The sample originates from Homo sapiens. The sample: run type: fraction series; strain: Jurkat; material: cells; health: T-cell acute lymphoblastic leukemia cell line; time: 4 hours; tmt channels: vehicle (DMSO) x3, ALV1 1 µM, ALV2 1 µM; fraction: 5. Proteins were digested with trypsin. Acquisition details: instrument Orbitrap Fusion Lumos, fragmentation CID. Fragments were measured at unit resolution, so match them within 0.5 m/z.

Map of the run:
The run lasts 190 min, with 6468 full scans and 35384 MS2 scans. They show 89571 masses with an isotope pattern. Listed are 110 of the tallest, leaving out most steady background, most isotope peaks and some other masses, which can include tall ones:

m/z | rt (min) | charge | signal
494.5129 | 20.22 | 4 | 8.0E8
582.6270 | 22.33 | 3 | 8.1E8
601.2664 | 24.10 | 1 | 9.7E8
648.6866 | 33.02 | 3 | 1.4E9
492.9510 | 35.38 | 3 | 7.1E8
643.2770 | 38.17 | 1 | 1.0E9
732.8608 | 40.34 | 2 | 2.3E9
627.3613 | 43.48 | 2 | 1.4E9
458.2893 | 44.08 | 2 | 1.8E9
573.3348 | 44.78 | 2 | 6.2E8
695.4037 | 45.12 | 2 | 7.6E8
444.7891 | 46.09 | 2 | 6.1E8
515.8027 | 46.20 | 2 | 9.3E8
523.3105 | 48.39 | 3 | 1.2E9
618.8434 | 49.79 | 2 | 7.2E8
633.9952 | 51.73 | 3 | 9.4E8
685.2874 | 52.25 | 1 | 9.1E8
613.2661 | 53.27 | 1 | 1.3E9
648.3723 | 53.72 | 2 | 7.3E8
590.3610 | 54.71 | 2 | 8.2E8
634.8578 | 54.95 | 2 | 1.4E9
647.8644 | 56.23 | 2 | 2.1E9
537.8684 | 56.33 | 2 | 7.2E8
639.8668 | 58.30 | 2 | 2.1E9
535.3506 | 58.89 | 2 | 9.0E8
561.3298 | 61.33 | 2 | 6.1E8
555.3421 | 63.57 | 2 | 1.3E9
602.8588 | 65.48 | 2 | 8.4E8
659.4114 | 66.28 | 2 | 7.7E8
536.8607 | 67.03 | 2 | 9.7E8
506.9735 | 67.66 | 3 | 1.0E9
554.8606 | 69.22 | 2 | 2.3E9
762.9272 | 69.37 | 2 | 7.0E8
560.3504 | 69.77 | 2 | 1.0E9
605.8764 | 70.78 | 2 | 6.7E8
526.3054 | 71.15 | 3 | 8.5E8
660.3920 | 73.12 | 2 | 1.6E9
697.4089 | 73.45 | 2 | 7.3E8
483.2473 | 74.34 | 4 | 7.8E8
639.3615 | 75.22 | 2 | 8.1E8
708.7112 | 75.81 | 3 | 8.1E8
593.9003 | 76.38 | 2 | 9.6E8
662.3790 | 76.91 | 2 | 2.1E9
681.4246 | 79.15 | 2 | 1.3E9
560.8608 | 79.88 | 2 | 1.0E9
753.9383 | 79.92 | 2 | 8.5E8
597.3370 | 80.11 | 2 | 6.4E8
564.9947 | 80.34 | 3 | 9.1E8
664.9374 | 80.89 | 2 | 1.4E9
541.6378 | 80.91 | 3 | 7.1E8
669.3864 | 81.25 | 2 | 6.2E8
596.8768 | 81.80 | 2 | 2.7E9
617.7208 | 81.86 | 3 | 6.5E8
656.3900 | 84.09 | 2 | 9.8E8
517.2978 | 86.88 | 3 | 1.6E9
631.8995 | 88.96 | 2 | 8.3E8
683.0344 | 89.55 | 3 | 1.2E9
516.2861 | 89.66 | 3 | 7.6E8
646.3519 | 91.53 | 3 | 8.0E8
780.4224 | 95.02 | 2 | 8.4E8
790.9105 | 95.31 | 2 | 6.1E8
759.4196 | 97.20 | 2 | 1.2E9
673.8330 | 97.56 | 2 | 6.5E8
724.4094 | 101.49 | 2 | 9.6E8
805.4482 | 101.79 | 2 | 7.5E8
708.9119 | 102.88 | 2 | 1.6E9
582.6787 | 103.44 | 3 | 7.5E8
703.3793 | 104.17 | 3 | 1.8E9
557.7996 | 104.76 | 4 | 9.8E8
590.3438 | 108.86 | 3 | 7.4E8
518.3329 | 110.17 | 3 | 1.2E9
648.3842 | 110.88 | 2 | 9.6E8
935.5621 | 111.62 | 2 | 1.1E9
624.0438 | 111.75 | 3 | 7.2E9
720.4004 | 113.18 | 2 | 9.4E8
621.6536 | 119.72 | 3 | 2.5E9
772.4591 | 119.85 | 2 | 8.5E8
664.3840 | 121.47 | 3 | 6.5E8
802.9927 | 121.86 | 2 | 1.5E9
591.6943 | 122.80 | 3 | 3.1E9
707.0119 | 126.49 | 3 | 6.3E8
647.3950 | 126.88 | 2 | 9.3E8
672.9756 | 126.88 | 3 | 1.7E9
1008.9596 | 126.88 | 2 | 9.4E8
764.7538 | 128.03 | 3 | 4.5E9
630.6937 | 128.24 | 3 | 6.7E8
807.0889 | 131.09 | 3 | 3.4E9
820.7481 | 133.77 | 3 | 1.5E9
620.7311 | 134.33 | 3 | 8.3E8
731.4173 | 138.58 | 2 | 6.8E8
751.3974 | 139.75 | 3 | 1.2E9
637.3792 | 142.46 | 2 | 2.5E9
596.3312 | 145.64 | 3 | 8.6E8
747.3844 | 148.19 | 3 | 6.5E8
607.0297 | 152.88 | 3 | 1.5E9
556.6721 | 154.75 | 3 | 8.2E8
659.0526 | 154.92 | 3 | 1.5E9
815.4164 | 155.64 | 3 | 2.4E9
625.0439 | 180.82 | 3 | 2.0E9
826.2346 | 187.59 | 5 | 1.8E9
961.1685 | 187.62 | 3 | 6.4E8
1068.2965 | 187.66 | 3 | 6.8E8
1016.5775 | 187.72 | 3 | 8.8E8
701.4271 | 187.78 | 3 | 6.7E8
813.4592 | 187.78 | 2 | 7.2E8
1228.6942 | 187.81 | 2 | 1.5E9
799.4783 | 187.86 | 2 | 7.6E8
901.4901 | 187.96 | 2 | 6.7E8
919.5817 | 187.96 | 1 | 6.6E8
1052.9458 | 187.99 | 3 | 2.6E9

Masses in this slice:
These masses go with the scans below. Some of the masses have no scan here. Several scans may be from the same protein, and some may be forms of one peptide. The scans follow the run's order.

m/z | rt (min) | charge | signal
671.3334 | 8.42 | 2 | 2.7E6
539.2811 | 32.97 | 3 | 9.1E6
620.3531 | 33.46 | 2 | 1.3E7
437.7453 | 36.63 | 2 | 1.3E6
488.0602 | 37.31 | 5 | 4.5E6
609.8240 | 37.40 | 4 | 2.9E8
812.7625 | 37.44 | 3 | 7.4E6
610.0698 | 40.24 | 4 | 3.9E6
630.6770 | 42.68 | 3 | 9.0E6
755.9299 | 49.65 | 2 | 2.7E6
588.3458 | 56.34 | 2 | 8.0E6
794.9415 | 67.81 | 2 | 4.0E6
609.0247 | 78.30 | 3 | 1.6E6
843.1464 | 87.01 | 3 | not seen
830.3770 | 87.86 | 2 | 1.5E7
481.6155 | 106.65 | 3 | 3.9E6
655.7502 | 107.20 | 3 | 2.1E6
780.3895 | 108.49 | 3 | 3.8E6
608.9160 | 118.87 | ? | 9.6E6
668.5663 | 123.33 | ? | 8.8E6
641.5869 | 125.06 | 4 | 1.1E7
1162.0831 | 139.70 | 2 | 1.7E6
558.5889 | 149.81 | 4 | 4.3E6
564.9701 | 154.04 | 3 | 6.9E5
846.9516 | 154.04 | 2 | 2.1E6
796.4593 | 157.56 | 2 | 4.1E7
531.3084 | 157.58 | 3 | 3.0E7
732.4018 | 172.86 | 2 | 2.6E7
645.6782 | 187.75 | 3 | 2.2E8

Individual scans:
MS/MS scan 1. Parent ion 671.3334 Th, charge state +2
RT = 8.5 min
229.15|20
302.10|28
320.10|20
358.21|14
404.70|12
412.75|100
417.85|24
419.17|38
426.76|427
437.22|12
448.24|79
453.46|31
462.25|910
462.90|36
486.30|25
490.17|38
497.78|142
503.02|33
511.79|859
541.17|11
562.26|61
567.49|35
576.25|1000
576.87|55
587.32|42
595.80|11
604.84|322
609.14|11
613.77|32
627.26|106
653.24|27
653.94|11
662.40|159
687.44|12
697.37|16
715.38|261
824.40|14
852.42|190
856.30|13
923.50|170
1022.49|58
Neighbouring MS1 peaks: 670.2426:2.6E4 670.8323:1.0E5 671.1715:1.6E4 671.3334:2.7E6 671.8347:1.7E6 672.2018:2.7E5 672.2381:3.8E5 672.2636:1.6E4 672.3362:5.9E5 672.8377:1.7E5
Plausible peptides:
1) [TMT6plex]-QQTQHAVEGD: 99%
Source protein: Alpha-2-HS-glycoprotein (AHSG, P12763, Bos taurus), a common contaminant
Fragment matches: b8(2+) at 576.25, b6(2+) at 462.25, b7(2+) at 511.79, b5(2+) at 426.76, b9(2+) at 604.84, b4 at 715.38, b5 at 852.42, b6 at 923.50, parent-18(2+) at 662.40, y6 at 627.26, b7 at 1022.49, b3 at 587.32, y4 at 419.17, y5 at 490.17, y3-18 at 302.10, b2 at 486.30, y3 at 320.10, b4-18 at 697.37, b1 at 358.21

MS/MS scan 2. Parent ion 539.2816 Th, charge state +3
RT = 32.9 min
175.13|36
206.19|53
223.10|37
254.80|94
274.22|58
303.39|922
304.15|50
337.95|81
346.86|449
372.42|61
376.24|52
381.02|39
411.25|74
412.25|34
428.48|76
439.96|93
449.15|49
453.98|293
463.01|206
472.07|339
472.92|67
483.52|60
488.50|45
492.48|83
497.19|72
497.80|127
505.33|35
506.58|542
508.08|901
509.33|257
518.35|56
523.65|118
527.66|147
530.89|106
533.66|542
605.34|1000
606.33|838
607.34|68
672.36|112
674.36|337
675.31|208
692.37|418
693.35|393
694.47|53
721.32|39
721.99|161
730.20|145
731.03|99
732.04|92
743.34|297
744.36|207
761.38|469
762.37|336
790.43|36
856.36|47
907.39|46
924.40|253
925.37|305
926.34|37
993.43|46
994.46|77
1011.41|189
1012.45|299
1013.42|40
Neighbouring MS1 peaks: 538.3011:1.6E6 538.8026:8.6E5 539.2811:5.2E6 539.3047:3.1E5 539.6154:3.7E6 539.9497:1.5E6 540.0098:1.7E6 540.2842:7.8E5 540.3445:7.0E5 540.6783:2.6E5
Plausible peptides:
1) [TMT6plex]-LESDSYSPPHVR: 99%
Source protein: Ral GTPase-activating protein subunit beta (RALGAPB, Q86X10)
Fragment matches: y5 at 605.34, y5(2+) at 303.39, y4 at 508.08, b7(2+) at 506.58, b5 at 761.38, y6(2+) at 346.86, y6 at 692.37, y8(2+) at 472.07, b4 at 674.36, b5-18 at 743.34, b6-18(2+) at 453.98, b6 at 924.40, b6(2+) or y8-18(2+) at 463.01, b7 at 1011.41, y4(2+) at 254.80, y7(2+) at 428.48, y3 at 411.25, b7-18(2+) at 497.19, y2 at 274.22, y3(2+) at 206.19, b7-18 at 993.43, b11(2+) at 721.32, y1 at 175.13

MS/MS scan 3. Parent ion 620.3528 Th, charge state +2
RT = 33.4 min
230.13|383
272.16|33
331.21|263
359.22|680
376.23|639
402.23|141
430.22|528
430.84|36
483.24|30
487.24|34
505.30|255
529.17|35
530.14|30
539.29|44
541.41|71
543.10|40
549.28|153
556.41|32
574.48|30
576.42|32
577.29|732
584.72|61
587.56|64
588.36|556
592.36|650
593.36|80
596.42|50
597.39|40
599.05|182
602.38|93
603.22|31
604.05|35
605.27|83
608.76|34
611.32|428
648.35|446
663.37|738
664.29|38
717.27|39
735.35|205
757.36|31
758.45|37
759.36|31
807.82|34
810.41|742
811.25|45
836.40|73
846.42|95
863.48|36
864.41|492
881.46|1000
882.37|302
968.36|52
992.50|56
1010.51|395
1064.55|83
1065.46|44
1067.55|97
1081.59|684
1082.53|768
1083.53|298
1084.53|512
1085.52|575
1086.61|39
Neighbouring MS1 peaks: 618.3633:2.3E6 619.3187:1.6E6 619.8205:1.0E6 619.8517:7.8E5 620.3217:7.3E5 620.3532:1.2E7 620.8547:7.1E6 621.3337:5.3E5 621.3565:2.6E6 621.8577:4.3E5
Plausible peptides:
1) [TMT6plex]-EAFASEK[TMT6plex]: 99%
Source protein: Protein timeless homolog (TIMELESS, Q9UNS1)
Fragment matches: y6 at 881.46, y5 at 810.41, y4 at 663.37, b3 at 577.29, b1 at 359.22, y3 at 592.36, y1 at 376.23, b2 at 430.22, b6 at 864.41, b4 at 648.35, parent-18(2+) at 611.32, y6 M+1 at 882.37, a1 at 331.21, y2 at 505.30, b5 at 735.35, a3 at 549.28, a2 at 402.23, b6-18 at 846.42, y3 M+1 at 593.36, a6 at 836.40, y5 M+1 at 811.25, b5-18 at 717.27, y4 M+1 at 664.29, y6-18 at 863.48, y2-18 at 487.24

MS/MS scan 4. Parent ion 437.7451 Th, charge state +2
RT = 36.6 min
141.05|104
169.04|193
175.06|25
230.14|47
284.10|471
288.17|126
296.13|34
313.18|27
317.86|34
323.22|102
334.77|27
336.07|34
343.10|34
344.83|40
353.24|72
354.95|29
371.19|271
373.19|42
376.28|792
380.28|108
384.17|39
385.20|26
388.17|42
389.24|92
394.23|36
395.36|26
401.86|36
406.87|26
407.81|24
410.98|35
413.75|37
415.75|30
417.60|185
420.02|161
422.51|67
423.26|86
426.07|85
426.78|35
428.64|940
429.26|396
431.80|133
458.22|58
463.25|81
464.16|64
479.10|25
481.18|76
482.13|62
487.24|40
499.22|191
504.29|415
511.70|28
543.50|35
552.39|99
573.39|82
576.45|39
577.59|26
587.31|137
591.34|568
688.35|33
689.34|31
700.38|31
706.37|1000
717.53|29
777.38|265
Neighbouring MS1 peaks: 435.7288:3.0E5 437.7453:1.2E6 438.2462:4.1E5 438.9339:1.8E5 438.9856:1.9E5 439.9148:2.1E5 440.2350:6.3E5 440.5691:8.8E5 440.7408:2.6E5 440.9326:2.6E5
Plausible peptides: no confident match

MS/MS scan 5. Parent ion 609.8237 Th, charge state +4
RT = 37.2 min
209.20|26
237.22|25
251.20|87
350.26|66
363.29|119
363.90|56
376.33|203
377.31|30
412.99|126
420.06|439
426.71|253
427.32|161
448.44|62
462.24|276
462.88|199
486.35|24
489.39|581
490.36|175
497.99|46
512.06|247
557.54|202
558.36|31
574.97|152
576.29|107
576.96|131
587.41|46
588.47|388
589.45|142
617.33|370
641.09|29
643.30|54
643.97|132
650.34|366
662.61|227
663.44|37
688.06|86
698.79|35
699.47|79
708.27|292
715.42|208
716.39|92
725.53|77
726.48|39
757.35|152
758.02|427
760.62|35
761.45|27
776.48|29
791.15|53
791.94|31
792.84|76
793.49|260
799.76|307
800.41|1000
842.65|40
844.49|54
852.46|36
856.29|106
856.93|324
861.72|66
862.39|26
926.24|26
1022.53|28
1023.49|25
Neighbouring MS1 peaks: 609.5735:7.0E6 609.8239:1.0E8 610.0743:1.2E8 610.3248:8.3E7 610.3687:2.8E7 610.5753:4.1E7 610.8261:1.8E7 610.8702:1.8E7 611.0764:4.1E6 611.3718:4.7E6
Against scan 1, the neutral mass is about 1094.61 Da heavier. Shared peaks include scan 1's b3, b4, b5, b5(2+), b6(2+), b7, b7(2+) and b8(2+).
Plausible peptides:
1) [TMT6plex]-QQTQHAVEGDC[Carbamidomethyl]DIHVLK[TMT6plex]: 99%
Source protein: Alpha-2-HS-glycoprotein (AHSG, P12763, Bos taurus), a common contaminant
Fragment matches: y2 at 489.39, y5(2+) at 420.06, y3 at 588.47, b14(3+) or y14(3+) at 617.33, b15(3+) at 650.34, b12(2+) at 799.76, y10(2+) at 708.27, b6(2+) at 462.24, b5(2+) at 426.71, b7(2+) at 512.06, b10(2+) at 662.61, b4 at 715.42, y1 at 376.33, y7(2+) at 557.54, y2 M+1 at 490.36, y13(3+) at 574.97, y11(2+) at 757.35, y3 M+1 at 589.45, y4(2+) at 363.29, b8(2+) at 576.29, b13(2+) at 856.29, b4 M+1 at 716.39, y4 at 725.53, y13(2+) at 861.72, y9(2+) at 643.30, b3 at 587.41, y4 M+1 at 726.48, b5 at 852.46, y1 M+1 at 377.31, b7 at 1022.53, b2 at 486.35

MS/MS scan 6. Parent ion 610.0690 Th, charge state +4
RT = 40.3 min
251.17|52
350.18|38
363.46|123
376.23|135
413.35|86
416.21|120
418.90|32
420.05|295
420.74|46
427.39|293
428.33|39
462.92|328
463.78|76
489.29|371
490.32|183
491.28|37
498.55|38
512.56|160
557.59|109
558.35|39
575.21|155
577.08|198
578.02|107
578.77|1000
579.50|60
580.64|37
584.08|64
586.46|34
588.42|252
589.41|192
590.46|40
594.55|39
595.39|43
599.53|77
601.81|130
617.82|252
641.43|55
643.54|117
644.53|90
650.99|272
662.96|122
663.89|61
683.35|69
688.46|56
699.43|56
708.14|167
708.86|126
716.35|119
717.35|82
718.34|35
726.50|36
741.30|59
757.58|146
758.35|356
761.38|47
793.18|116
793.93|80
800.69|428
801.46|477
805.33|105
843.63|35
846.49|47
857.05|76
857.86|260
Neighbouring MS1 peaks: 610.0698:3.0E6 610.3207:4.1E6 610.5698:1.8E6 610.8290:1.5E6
Plausible peptides:
1) [TMT6plex]-Q[Deamidated]QTQHAVEGDC[Carbamidomethyl]DIHVLK[TMT6plex]: 35%
2) [TMT6plex]-QQTQ[Deamidated]HAVEGDC[Carbamidomethyl]DIHVLK[TMT6plex]: 30%
3) [TMT6plex]-QQ[Deamidated]TQHAVEGDC[Carbamidomethyl]DIHVLK[TMT6plex]: 30%
Source protein: Alpha-2-HS-glycoprotein (AHSG, P12763, Bos taurus), a common contaminant
Fragment matches, taking the likeliest candidate: b12(2+) at 800.69, y2 at 489.29, b6(2+) at 462.92, y5(2+) at 420.05, b5(2+) at 427.39, y3 at 588.42, b8(2+) at 577.08, y10(2+) at 708.14, b7(2+) at 512.56, y11(2+) at 757.58, y1 at 376.23, y4(2+) at 363.46, b10(2+) at 662.96, b4 at 716.35, y9(2+) at 643.54, y12(2+) at 793.18, y7(2+) at 557.59, b13(2+) at 857.05

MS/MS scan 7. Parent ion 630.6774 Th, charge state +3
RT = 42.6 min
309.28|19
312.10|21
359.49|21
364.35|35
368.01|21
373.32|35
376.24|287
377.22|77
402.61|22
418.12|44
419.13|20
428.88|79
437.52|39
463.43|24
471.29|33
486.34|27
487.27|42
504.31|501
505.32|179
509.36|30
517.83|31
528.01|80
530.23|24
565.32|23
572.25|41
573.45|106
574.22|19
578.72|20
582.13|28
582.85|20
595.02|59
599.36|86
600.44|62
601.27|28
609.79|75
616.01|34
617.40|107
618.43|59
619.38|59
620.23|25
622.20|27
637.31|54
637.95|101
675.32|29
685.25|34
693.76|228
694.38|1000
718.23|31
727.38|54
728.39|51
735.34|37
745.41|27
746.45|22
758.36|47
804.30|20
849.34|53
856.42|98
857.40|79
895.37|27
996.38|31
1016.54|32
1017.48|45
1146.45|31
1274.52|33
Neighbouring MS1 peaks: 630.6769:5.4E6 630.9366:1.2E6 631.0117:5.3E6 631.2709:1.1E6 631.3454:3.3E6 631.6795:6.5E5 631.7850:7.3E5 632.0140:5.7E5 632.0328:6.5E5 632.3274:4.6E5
Plausible peptides:
1) [TMT6plex]-QLQQEC[Carbamidomethyl]EQLQK[TMT6plex]: 99%
Source protein: Serine/threonine-protein kinase SIK3 (SIK3, Q9Y2K2)
Fragment matches: y2 at 504.31, y1 at 376.24, b9(2+) at 693.76, y2 M+1 at 505.32, y3 at 617.40, b7(2+) or y7-18(2+) at 573.45, b5 at 856.42, b3 at 599.36, y1 M+1 at 377.22, b4 at 727.38, y6-17 at 1017.48, y2-17 at 487.27, b2 at 471.29, y6(2+) at 517.83, y2-18 at 486.34, y4 at 745.41

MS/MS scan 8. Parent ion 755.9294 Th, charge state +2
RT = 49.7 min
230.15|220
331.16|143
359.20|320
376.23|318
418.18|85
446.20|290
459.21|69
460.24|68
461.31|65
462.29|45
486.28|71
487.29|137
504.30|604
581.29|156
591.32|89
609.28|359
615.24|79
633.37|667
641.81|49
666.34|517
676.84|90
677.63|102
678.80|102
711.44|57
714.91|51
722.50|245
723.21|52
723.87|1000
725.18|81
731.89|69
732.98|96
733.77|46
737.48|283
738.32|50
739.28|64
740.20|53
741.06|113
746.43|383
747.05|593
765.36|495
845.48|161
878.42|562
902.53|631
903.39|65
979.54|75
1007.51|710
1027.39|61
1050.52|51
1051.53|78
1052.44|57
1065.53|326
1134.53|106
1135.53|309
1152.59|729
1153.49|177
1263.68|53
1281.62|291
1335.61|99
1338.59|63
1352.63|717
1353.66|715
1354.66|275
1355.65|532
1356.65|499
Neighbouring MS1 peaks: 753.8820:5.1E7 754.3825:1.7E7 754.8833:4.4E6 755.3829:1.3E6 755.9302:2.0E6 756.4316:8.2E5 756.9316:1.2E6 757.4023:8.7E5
Plausible peptides:
1) [TMT6plex]-ESYGVIEQK[TMT6plex]: 99%
Source protein: Probable E3 ubiquitin-protein ligase HERC3 (HERC3, Q15034)
Fragment matches: y8 at 1152.59, b7 at 1007.51, y3 at 633.37, y6 at 902.53, y2 at 504.30, parent-18(2+) at 747.05, b6 at 878.42, b4 at 666.34, b5 at 765.36, y4 at 746.43, b3 at 609.28, y7 at 1065.53, b1 at 359.20, y1 at 376.23, b8 at 1135.53, b2 at 446.20, y8 M+1 at 1153.49, y5 at 845.48, a3 at 581.29, a1 at 331.16, y2-17 at 487.29, y8-18 at 1134.53, b3-18 at 591.32, a2 at 418.18, y3-18 at 615.24, a7 at 979.54, y2-18 at 486.28, y6 M+1 at 903.39

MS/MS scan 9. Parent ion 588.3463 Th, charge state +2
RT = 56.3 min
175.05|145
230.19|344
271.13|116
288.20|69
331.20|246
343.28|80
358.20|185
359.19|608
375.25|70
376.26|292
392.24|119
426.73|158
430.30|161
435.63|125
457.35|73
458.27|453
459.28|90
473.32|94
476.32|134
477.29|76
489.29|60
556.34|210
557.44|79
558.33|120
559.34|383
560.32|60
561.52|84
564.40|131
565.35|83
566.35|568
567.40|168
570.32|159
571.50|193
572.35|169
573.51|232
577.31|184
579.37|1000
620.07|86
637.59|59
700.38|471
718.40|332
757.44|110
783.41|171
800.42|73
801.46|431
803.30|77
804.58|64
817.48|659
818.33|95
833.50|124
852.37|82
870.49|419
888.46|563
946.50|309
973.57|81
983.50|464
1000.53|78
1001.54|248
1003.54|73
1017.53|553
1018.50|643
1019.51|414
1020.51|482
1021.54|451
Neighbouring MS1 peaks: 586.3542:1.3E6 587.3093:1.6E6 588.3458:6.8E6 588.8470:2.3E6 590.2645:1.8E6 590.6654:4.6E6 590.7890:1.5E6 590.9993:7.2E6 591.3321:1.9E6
Plausible peptides:
1) [TMT6plex]-EVEITSLR: 99%
Source protein: GRIP and coiled-coil domain-containing protein 1 (GCC1, Q96CN9)
Fragment matches: parent-18(2+) at 579.37, y7 at 817.48, b1 at 359.19, b6 at 888.46, b4 at 700.38, b7-18 at 983.50, b2 at 458.27, b5 at 801.46, b6-18 at 870.49, a3 at 559.34, y6 at 718.40, b7 at 1001.54, a1 at 331.20, y3-17 at 358.20, b5-18 at 783.41, a2 at 430.30, b3-17 at 570.32, y1 at 175.05, y4 at 476.32, y2-17 at 271.13, y7 M+1 at 818.33, a7 at 973.57, y7-17 at 800.42, y3 at 375.25, y2 at 288.20

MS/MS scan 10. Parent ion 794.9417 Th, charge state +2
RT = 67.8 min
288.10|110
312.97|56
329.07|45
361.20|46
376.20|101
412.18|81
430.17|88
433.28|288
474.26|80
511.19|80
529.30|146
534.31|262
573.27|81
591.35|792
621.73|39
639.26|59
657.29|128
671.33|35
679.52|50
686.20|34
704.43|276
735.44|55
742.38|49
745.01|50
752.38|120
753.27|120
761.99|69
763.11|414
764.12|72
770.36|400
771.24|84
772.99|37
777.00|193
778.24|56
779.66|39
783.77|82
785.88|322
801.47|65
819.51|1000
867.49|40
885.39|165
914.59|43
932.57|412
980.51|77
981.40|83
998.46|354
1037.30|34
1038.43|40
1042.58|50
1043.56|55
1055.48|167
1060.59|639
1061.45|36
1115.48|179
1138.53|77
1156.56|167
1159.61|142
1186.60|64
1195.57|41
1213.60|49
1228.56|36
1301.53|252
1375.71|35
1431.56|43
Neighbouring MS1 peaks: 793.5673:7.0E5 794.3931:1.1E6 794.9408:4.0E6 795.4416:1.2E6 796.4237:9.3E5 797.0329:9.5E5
Plausible peptides:
1) VNDTVQIDLGTGK[TMT6plex]: 99%
Source protein: Small ribosomal subunit protein eS4, Y isoform 1 (RPS4Y1, P22090) (or a close relative)
Fragment matches: y6 at 819.51, y4 at 591.35, y8 at 1060.59, y7 at 932.57, b7 at 770.36, b9 at 998.46, parent-18(2+) at 785.88, y2 at 433.28, y5 at 704.43, y3 at 534.31, b10 at 1055.48, b11 at 1156.56, b8 at 885.39, b5 at 529.30, y9 at 1159.61, b6 at 657.29, b7-17 at 753.27, b7-18 at 752.38, y1 at 376.20, b4 at 430.17, b7 M+1 at 771.24, b9-17 at 981.40, b4-18 at 412.18, y4-18 at 573.27, b5-18 at 511.19, b11-18 at 1138.53, b9-18 at 980.51, y6-18 at 801.47, b6-18 at 639.26, y8-17 at 1043.56, y8-18 at 1042.58, b12 at 1213.60, a7 at 742.38, b3 at 329.07, y7-18 at 914.59, b12-18 at 1195.57, b8-18 at 867.49, b10-17 at 1038.43, y8 M+1 at 1061.45, y11 at 1375.71

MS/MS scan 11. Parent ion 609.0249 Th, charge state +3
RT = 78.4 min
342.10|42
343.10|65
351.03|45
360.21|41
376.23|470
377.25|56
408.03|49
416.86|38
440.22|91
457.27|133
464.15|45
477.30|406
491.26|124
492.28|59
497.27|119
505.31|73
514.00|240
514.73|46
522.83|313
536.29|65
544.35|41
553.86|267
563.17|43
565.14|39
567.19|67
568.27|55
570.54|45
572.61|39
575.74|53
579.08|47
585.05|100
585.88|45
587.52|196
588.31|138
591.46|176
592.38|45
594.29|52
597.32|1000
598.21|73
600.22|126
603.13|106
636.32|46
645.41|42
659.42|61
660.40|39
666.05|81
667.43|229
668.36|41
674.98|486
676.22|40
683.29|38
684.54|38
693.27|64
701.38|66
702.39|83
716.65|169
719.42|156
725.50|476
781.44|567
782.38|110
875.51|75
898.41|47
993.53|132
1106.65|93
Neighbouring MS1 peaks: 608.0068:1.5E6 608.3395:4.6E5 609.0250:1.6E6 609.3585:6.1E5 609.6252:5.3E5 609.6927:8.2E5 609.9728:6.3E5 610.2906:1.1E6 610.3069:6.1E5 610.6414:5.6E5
Plausible peptides:
1) [TMT6plex]-QVPLNPDLNQTK[TMT6plex]: 99%
Source protein: Polycomb protein SUZ12 (SUZ12, Q15022)
Fragment matches: b5 at 781.44, b10(2+) at 674.98, b11(2+) at 725.50, y1 at 376.23, y2 at 477.30, y7(2+) at 522.83, b8(2+) at 553.86, y7-18(2+) at 514.00, b4 at 667.43, b11-18(2+) at 716.65, y4 at 719.42, b2 at 457.27, b7 at 993.53, b7(2+) at 497.27, b5 M+1 at 782.38, parent-18(3+) at 603.13, b8 at 1106.65, b2-17 or b6(2+) at 440.22, y4-17 at 702.39, b10-18(2+) at 666.05, y4-18 at 701.38, b3-18 at 536.29, y1 M+1 at 377.25, y9(2+) at 636.32, b4 M+1 at 668.36, y4(2+) at 360.21

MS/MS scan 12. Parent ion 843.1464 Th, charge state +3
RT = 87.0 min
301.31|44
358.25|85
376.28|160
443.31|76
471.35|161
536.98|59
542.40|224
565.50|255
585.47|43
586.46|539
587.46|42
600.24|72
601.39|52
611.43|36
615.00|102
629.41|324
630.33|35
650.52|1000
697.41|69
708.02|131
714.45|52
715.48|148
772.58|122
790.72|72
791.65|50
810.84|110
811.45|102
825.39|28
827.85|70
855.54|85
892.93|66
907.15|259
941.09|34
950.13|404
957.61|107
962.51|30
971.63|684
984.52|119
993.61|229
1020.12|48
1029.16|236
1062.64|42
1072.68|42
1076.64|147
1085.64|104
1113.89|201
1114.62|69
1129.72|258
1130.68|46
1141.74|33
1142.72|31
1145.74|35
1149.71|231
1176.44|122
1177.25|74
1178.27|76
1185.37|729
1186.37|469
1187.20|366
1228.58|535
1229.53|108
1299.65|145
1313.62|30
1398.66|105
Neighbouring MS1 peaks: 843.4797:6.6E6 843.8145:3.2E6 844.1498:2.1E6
Plausible peptides:
1) [TMT6plex]-AGLASPEEEDAVGK[TMT6plex]EPLK[TMT6plex]: 99%
Source protein: Protein timeless homolog (TIMELESS, Q9UNS1)
Fragment matches: b11(2+) at 650.52, b15(2+) at 971.63, y3 at 586.46, b10 at 1228.58, y13(2+) at 950.13, b5 at 629.41, b14(2+) at 907.15, y6 at 1129.72, y6(2+) at 565.50, y15(2+) at 1029.16, y14(2+) at 993.61, b4 at 542.40, y17(2+) at 1113.89, b3 at 471.35, y1 at 376.28, y4 at 715.48, b17(2+) or y16-18(2+) at 1076.64, b11 at 1299.65, y9(2+) at 708.02, y10(2+) at 772.58, b8 at 984.52, b10 M+1 at 1229.53, b12 at 1398.66, y16(2+) at 1085.64, b10(2+) or y7(2+) at 615.00, b2 or y1-18 at 358.25, b7 at 855.54, a3 at 443.31, y4-18 at 697.41, y5(2+) at 536.98, y6 M+1 at 1130.68, b1 at 301.31, y5 at 1072.68, y3 M+1 at 587.46, b5-18 at 611.43, b5 M+1 at 630.33, y13-18(2+) at 941.09, b15-18(2+) at 962.51

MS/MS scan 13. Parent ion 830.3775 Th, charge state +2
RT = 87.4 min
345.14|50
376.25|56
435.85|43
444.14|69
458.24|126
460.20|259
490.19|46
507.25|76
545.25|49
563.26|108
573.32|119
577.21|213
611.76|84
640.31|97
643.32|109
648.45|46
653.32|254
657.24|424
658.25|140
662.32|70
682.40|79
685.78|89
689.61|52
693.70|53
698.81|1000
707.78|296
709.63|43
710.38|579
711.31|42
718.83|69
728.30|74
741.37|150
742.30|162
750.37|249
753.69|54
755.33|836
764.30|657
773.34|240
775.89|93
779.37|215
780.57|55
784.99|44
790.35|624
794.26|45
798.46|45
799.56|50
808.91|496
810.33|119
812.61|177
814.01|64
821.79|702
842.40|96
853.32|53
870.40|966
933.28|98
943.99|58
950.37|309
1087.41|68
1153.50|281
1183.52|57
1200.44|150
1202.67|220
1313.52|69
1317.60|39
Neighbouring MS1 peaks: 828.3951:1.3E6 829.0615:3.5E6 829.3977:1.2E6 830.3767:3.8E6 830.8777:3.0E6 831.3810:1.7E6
Plausible peptides:
1) [TMT6plex]-DDLHC[Carbamidomethyl]PWC[Carbamidomethyl]TLN: 99%
Source protein: Polycomb protein SUZ12 (SUZ12, Q15022)
Fragment matches: b5 at 870.40, parent-18(2+) at 821.79, b10(2+) at 764.30, y6 at 790.35, b4 at 710.38, b8(2+) at 657.24, y7 at 950.37, b9(2+) at 707.78, b7 at 1153.50, b2 at 460.20, y6-17 at 773.34, b7(2+) at 577.21, y9 at 1200.44, b3 at 573.32, y7-17 at 933.28, a5 at 842.40, a4 at 682.40, y4 at 507.25, b8 at 1313.52, y8 at 1087.41, y9-17 at 1183.52, b5-17 at 853.32, b1 at 345.14, a3 at 545.25, y4-17 at 490.19, b4 M+1 at 711.31

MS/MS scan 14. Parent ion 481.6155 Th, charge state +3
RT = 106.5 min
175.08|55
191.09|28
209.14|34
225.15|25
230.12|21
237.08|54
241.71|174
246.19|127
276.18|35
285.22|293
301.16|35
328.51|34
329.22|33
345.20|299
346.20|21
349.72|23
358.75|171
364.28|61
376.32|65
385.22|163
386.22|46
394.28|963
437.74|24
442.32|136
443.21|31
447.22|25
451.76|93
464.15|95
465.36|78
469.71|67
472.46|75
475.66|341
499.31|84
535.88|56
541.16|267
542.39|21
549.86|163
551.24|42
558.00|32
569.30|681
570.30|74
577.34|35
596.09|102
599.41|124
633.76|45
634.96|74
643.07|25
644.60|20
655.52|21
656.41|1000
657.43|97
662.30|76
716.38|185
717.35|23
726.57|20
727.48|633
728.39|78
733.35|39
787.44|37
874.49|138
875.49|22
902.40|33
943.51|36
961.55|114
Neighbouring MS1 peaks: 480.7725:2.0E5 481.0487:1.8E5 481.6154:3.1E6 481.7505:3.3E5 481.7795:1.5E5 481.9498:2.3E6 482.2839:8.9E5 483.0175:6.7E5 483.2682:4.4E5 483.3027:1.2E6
Plausible peptides:
1) [TMT6plex]-VLVDAFSHVAR: 99%
Source protein: Regulation of nuclear pre-mRNA domain-containing protein 1B (RPRD1B, Q9NQG5)
Fragment matches: b4 at 656.41, y7(2+) at 394.28, y5 at 569.30, b5 at 727.48, parent-18(3+) at 475.66, y3 at 345.20, y5(2+) at 285.22, y6 at 716.38, y4(2+) at 241.71, y6(2+) at 358.75, b8(2+) at 549.86, y7-18(2+) at 385.22, b6 at 874.49, b2 at 442.32, y2 at 246.19, b9(2+) at 599.41, b7 at 961.55, b4 M+1 at 657.43, y8(2+) at 451.76, b5 M+1 at 728.39, y5 M+1 at 570.30, b10(2+) at 634.96, b5(2+) at 364.28, y1 at 175.08, y7 at 787.44, b7-18 at 943.51, y8 at 902.40, b1 at 329.22, y10(2+) at 558.00, b2 M+1 at 443.21, b6(2+) at 437.74, y6 M+1 at 717.35, b6 M+1 at 875.49

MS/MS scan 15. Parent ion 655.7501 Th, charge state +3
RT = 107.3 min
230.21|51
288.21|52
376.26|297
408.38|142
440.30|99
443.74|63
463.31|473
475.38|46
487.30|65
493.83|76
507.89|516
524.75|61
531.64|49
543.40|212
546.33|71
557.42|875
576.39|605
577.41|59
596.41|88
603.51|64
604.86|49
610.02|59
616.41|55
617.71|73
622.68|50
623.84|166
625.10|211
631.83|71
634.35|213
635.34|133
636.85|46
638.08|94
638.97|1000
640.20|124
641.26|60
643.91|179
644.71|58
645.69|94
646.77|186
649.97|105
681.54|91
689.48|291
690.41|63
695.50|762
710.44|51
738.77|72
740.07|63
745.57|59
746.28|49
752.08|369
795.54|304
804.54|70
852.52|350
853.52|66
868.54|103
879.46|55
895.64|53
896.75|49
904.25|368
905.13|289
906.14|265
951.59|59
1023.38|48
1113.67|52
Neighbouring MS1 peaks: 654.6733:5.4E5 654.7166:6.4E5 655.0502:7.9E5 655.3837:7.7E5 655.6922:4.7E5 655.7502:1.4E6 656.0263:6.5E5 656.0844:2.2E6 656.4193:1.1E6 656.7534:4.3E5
Plausible peptides: no peptide assigned

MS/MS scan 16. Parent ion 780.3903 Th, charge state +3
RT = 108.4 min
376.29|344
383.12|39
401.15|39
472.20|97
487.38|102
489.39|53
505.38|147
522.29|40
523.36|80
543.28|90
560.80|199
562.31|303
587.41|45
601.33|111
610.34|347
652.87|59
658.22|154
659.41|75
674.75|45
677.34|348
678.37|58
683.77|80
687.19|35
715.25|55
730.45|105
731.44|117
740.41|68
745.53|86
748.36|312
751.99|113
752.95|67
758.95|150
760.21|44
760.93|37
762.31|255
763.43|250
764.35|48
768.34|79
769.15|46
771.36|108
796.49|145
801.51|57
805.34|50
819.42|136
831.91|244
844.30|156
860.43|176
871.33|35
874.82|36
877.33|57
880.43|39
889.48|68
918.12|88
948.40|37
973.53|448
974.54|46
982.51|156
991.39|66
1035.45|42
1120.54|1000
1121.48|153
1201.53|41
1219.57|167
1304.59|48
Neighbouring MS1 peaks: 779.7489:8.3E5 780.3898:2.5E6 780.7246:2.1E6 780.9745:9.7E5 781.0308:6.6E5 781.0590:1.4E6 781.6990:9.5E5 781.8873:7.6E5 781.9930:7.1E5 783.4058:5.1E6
Plausible peptides:
1) [TMT6plex]-LC[Carbamidomethyl]DLEIM[Oxidation]PSSEAADGEK[TMT6plex]: 99%
Source protein: GRIP and coiled-coil domain-containing protein 1 (GCC1, Q96CN9)
Fragment matches: b7 at 1120.54, b6 at 973.53, y4 at 677.34, y10(2+) at 610.34, y1 at 376.29, y5 at 748.36, y3 at 562.31, b13(2+) at 831.91, b7(2+) at 560.80, b5 at 860.43, y10 at 1219.57, b16(2+) at 982.51, b7 M+1 at 1121.48, y2 at 505.38, b12(2+) at 796.49, y6 at 819.42, b11-18(2+) at 751.99, y5-18 at 730.45, y2-18 or b6(2+) at 487.38, b15(2+) at 918.12, y11(2+) at 683.77, y12(2+) at 740.41, b14(2+) at 889.48, b9(2+) at 652.87, y4 M+1 at 678.37, y6-18 at 801.51, b9 at 1304.59, b6 M+1 at 974.54, y11-18(2+) at 674.75, y8 at 1035.45, y10-18 at 1201.53, b14-18(2+) at 880.43, b11(2+) at 760.93, y7 at 948.40

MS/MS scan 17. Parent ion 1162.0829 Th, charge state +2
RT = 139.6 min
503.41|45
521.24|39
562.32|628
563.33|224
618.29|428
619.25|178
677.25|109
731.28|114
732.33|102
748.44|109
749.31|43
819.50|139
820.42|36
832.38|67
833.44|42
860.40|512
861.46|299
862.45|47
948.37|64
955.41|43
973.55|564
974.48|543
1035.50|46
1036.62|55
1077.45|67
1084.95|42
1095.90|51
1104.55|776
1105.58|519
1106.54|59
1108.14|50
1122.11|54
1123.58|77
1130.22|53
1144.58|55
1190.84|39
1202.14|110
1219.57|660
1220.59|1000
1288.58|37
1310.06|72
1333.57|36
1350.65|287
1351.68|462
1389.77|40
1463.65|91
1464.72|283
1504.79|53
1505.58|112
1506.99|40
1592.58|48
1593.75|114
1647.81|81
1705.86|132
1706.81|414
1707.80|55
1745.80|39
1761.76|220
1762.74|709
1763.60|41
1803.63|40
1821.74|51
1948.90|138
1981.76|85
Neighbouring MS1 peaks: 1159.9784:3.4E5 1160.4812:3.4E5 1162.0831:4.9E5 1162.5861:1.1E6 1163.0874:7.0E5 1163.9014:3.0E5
Relative to scan 16, this peptide measures about 16.00 Da lighter. Recurring here: scan 16's b6, y3, y4, y5, y6, y7, y8 and y10. Moved by the same mass: that scan's b7 to 1104.55, b9 to 1288.58.
Plausible peptides:
1) [TMT6plex]-LC[Carbamidomethyl]DLEIMPSSEAADGEK[TMT6plex]: 99%
Source protein: GRIP and coiled-coil domain-containing protein 1 (GCC1, Q96CN9)
Fragment matches: b7 at 1104.55, y10 at 1219.57, y3 at 562.32, b6 at 973.55, b7 M+1 at 1105.58, b5 at 860.40, b3 at 618.29, b5 M+1 at 861.46, y11 at 1350.65, y3 M+1 at 563.33, b14 at 1761.76, b3 M+1 at 619.25, y6 at 819.50, y14 at 1705.86, b4 at 731.28, y5 at 748.44, y4 at 677.25, y12 at 1463.65, a5 at 832.38, y7 at 948.37, b11 at 1504.79, y8 at 1035.50, b2 at 503.41, b6-18 at 955.41, y5 M+1 at 749.31, b9 at 1288.58, y11-17 at 1333.57, y6 M+1 at 820.42

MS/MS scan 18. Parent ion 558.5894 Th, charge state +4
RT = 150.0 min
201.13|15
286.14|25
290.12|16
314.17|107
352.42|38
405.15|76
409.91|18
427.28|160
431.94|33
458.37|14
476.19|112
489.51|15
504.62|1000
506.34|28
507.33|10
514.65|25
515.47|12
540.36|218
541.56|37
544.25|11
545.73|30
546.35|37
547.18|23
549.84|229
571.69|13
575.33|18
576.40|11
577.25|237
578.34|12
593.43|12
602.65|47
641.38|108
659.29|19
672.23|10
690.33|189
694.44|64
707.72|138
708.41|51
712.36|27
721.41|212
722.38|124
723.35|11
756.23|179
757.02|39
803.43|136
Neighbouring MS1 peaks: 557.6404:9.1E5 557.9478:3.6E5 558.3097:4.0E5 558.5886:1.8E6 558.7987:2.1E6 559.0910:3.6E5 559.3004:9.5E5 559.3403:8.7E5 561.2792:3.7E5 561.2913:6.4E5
Plausible peptides:
1) [TMT6plex]-YISQPPLLLDVHIHK[TMT6plex]: 99%
Source protein: ER degradation-enhancing alpha-mannosidase-like protein 3 (EDEM3, Q9BZQ6)
Fragment matches: y11(3+) at 504.62, b4 at 721.41, y11(2+) at 756.23, y10(2+) at 707.72, b12(2+) at 803.43, b4 M+1 at 722.38, y3(2+) at 314.17, y8(2+) at 602.65, y5(2+) at 431.94, y7(2+) at 545.73, b2 at 506.34, b2 M+1 at 507.33

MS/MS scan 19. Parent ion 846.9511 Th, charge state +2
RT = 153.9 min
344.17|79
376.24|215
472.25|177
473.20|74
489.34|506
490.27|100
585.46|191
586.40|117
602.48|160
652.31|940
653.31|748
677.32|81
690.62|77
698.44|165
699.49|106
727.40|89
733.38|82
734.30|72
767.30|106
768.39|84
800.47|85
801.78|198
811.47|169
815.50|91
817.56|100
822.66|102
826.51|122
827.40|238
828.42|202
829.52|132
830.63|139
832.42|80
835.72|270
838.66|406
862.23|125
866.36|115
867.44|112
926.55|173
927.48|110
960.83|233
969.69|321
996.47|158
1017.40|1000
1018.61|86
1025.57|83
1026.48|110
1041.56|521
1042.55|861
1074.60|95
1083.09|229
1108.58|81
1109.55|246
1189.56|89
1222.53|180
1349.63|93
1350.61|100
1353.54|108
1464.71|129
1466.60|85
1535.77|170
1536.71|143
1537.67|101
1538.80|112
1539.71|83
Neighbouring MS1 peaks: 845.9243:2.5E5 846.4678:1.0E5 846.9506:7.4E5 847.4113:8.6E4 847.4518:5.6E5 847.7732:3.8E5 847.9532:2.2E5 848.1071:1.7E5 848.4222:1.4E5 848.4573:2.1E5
Plausible peptides:
1) [TMT6plex]-NQLLEVDFC[Carbamidomethyl]IGR: 99%
Source protein: COP9 signalosome complex subunit 7b (COPS7B, Q9H9Q2)
Fragment matches: y5 at 652.31, b7 at 1041.56, y8-18(2+) at 489.34, b5 at 827.40, b3 at 585.46, b2 at 472.25, b6 at 926.55, b4 at 698.44, y7 at 866.36, b6 M+1 at 927.48, y6 at 767.30, y11 at 1349.63, y9 at 1108.58, b1 at 344.17, b2 M+1 at 473.20

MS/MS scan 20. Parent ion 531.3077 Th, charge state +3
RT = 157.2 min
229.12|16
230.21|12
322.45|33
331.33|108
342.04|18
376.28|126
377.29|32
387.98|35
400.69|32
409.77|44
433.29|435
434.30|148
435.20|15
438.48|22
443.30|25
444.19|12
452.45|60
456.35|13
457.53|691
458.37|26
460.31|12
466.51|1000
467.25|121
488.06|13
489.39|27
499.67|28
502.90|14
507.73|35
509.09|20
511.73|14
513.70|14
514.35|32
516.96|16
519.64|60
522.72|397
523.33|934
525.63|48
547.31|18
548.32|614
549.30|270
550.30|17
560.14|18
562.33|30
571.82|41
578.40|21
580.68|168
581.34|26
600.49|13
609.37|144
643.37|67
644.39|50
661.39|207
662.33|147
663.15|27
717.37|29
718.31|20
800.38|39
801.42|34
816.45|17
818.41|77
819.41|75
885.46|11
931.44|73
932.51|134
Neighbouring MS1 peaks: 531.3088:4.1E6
Plausible peptides:
1) [TMT6plex]-ATWETILDGK[TMT6plex]: 99%
Source protein: Polycomb protein SUZ12 (SUZ12, Q15022)
Fragment matches: b6(2+) at 466.51, b6-18(2+) at 457.53, y3 at 548.32, y2 at 433.29, b7(2+) at 522.72, y3 M+1 at 549.30, y4 at 661.39, b8(2+) at 580.68, y2 M+1 at 434.30, y1 at 376.28, y4(2+) at 331.33, b5 at 818.41, b6 at 931.44, y4-18 at 643.37, b5(2+) at 409.77, b5-18 at 800.38, y5(2+) at 387.98, y1 M+1 at 377.29, b5-18(2+) at 400.69, b4 at 717.37, y6(2+) at 438.48

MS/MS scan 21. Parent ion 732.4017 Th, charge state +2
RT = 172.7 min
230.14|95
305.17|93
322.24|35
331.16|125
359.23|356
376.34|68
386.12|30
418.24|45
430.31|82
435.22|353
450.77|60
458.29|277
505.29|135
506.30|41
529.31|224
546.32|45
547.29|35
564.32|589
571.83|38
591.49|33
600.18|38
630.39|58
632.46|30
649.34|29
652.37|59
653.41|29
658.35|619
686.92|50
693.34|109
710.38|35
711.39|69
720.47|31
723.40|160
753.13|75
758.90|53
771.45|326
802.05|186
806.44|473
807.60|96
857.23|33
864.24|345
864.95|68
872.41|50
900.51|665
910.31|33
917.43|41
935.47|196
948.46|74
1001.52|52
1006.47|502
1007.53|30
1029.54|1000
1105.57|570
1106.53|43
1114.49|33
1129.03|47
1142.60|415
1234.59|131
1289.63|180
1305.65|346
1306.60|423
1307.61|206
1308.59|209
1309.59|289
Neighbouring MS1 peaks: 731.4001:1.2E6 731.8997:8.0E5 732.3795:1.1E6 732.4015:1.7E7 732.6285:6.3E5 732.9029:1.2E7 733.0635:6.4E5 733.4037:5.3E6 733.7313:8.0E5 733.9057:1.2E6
Plausible peptides:
1) [TMT6plex]-EVAELEEIFR: 99%
Source protein: T-cell surface glycoprotein CD1b (CD1B, P29016)
Fragment matches: b7 at 1029.54, b6 at 900.51, b4 at 658.35, y4 at 564.32, y9 at 1105.57, y8 at 1006.47, y6 at 806.44, b8 at 1142.60, b1 at 359.23, y3 at 435.22, b5 at 771.45, b2 at 458.29, b3 at 529.31, y7 at 935.47, b9 at 1289.63, parent-18(2+) at 723.40, a1 at 331.16, y5 at 693.34, y6 M+1 at 807.60, y2-17 at 305.17, a2 at 430.31, a4 at 630.39, a7 at 1001.52, a6 at 872.41, y3-17 at 418.24, y4-18 at 546.32, y9 M+1 at 1106.53, y7-18 at 917.43, y2 at 322.24, y8 M+1 at 1007.53

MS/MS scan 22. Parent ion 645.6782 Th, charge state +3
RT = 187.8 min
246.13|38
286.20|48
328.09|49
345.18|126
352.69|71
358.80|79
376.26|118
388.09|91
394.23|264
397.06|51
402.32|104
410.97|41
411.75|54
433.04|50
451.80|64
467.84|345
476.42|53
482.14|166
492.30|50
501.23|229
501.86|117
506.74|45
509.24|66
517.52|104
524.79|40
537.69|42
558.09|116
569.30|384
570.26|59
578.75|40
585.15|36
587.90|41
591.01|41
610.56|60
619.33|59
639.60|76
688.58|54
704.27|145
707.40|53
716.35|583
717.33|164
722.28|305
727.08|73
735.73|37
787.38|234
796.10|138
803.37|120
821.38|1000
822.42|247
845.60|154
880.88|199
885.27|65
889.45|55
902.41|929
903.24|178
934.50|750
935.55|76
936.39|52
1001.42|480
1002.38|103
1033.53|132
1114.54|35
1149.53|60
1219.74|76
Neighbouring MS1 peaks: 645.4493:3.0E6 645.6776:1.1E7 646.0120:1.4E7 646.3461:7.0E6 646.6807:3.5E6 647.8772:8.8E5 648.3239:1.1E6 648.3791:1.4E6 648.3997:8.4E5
Against scan 14, this peptide measures about 492.19 Da heavier. Shared peaks include that scan's y5, y6, y6(2+), y7, y7(2+), y8, y8(2+) and y10(2+). Shifted by that mass, divided by the ion's charge: scan 14's b1 to 821.38 (b5 here), b2 to 934.50 (b6 here), b5 to 1219.74 (b9 here), b8(2+) to 796.10 (b12(2+) here), b9(2+) to 845.60 (b13(2+) here).
Plausible peptides:
1) [TMT6plex]-EFESVLVDAFSHVAR: 99%
Source protein: Regulation of nuclear pre-mRNA domain-containing protein 1B (RPRD1B, Q9NQG5)
Fragment matches: b5 at 821.38, y8 at 902.41, b6 at 934.50, y6 at 716.35, y9 at 1001.42, y5 at 569.30, b6(2+) at 467.84, b4 at 722.28, y7(2+) at 394.23, b5 M+1 at 822.42, y7 at 787.38, y9(2+) at 501.23, b14(2+) at 880.88, y8 M+1 at 903.24, y4 at 482.14, y6 M+1 at 717.33, b13(2+) at 845.60, b4-18 at 704.27, b12(2+) at 796.10, b7 at 1033.53, y3 at 345.18, b5-18 at 803.37, y10(2+) at 558.09, b7(2+) at 517.52, y9 M+1 at 1002.38, y6(2+) at 358.80, b6 M+1 at 935.55, b9 at 1219.74, y8(2+) at 451.80, y5 M+1 at 570.26, y9-18(2+) at 492.30, y2 at 246.13, y10 at 1114.54

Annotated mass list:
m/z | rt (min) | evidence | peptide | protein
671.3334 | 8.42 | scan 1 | [TMT6plex]-QQTQHAVEGD | AHSG of Bos taurus, a contaminant
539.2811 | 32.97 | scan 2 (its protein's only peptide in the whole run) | [TMT6plex]-LESDSYSPPHVR | RALGAPB (rests on one peptide)
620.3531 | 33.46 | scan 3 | [TMT6plex]-EAFASEK[TMT6plex] | TIMELESS
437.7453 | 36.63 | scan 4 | no label | -
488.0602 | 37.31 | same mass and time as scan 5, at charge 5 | [TMT6plex]-QQTQHAVEGDC[Carbamidomethyl]DIHVLK[TMT6plex] | AHSG of Bos taurus, a contaminant
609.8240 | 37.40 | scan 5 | [TMT6plex]-QQTQHAVEGDC[Carbamidomethyl]DIHVLK[TMT6plex] | AHSG of Bos taurus, a contaminant
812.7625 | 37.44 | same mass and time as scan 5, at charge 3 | [TMT6plex]-QQTQHAVEGDC[Carbamidomethyl]DIHVLK[TMT6plex] | AHSG of Bos taurus, a contaminant
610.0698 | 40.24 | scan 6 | [TMT6plex]-Q[Deamidated]QTQHAVEGDC[Carbamidomethyl]DIHVLK[TMT6plex] (site uncertain) | AHSG of Bos taurus, a contaminant
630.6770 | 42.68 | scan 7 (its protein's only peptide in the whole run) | [TMT6plex]-QLQQEC[Carbamidomethyl]EQLQK[TMT6plex] | SIK3 (rests on one peptide)
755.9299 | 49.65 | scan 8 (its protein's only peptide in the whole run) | [TMT6plex]-ESYGVIEQK[TMT6plex] | HERC3 (rests on one peptide)
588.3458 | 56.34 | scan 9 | [TMT6plex]-EVEITSLR | GCC1
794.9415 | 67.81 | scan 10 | VNDTVQIDLGTGK[TMT6plex] | RPS4Y1 (or a close relative)
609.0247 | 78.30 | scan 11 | [TMT6plex]-QVPLNPDLNQTK[TMT6plex] | SUZ12
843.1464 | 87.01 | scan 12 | [TMT6plex]-AGLASPEEEDAVGK[TMT6plex]EPLK[TMT6plex] | TIMELESS
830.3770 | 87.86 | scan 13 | [TMT6plex]-DDLHC[Carbamidomethyl]PWC[Carbamidomethyl]TLN | SUZ12
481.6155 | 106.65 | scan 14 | [TMT6plex]-VLVDAFSHVAR | RPRD1B
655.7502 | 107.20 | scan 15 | no label | -
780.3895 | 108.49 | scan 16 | [TMT6plex]-LC[Carbamidomethyl]DLEIM[Oxidation]PSSEAADGEK[TMT6plex] | GCC1
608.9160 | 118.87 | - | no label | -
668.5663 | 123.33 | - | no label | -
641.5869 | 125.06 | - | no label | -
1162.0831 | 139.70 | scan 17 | [TMT6plex]-LC[Carbamidomethyl]DLEIMPSSEAADGEK[TMT6plex] | GCC1
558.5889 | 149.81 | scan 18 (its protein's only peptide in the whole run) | [TMT6plex]-YISQPPLLLDVHIHK[TMT6plex] | EDEM3 (rests on one peptide)
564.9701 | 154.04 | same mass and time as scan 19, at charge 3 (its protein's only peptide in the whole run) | [TMT6plex]-NQLLEVDFC[Carbamidomethyl]IGR | COPS7B (rests on one peptide)
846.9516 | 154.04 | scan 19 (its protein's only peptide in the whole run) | [TMT6plex]-NQLLEVDFC[Carbamidomethyl]IGR | COPS7B (rests on one peptide)
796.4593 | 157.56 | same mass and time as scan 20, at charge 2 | [TMT6plex]-ATWETILDGK[TMT6plex] | SUZ12
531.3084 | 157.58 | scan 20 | [TMT6plex]-ATWETILDGK[TMT6plex] | SUZ12
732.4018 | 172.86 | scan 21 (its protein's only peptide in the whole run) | [TMT6plex]-EVAELEEIFR | CD1B (rests on one peptide)
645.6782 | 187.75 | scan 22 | [TMT6plex]-EFESVLVDAFSHVAR | RPRD1B

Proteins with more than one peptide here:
- Scans 1, 5 and 6: 2 peptides of Alpha-2-HS-glycoprotein (AHSG, P12763, Bos taurus), a common contaminant. These scans cover residues 104-120 of its 359 residues.
- Scans 3 and 12: 2 peptides of Protein timeless homolog (TIMELESS, Q9UNS1). These scans cover residues 122-128 and 1145-1162 of its 1208 residues.
- Scans 9, 16 and 17: 2 peptides of GRIP and coiled-coil domain-containing protein 1 (GCC1, Q96CN9). These scans cover residues 459-475 and 664-671 of its 775 residues.
- Scans 11, 13 and 20: 3 peptides of Polycomb protein SUZ12 (SUZ12, Q15022). These scans cover residues 212-223, 332-341 and 446-456 of its 739 residues.
- Scans 14 and 22: 2 peptides of Regulation of nuclear pre-mRNA domain-containing protein 1B (RPRD1B, Q9NQG5). These scans cover residues 80-94 of its 326 residues.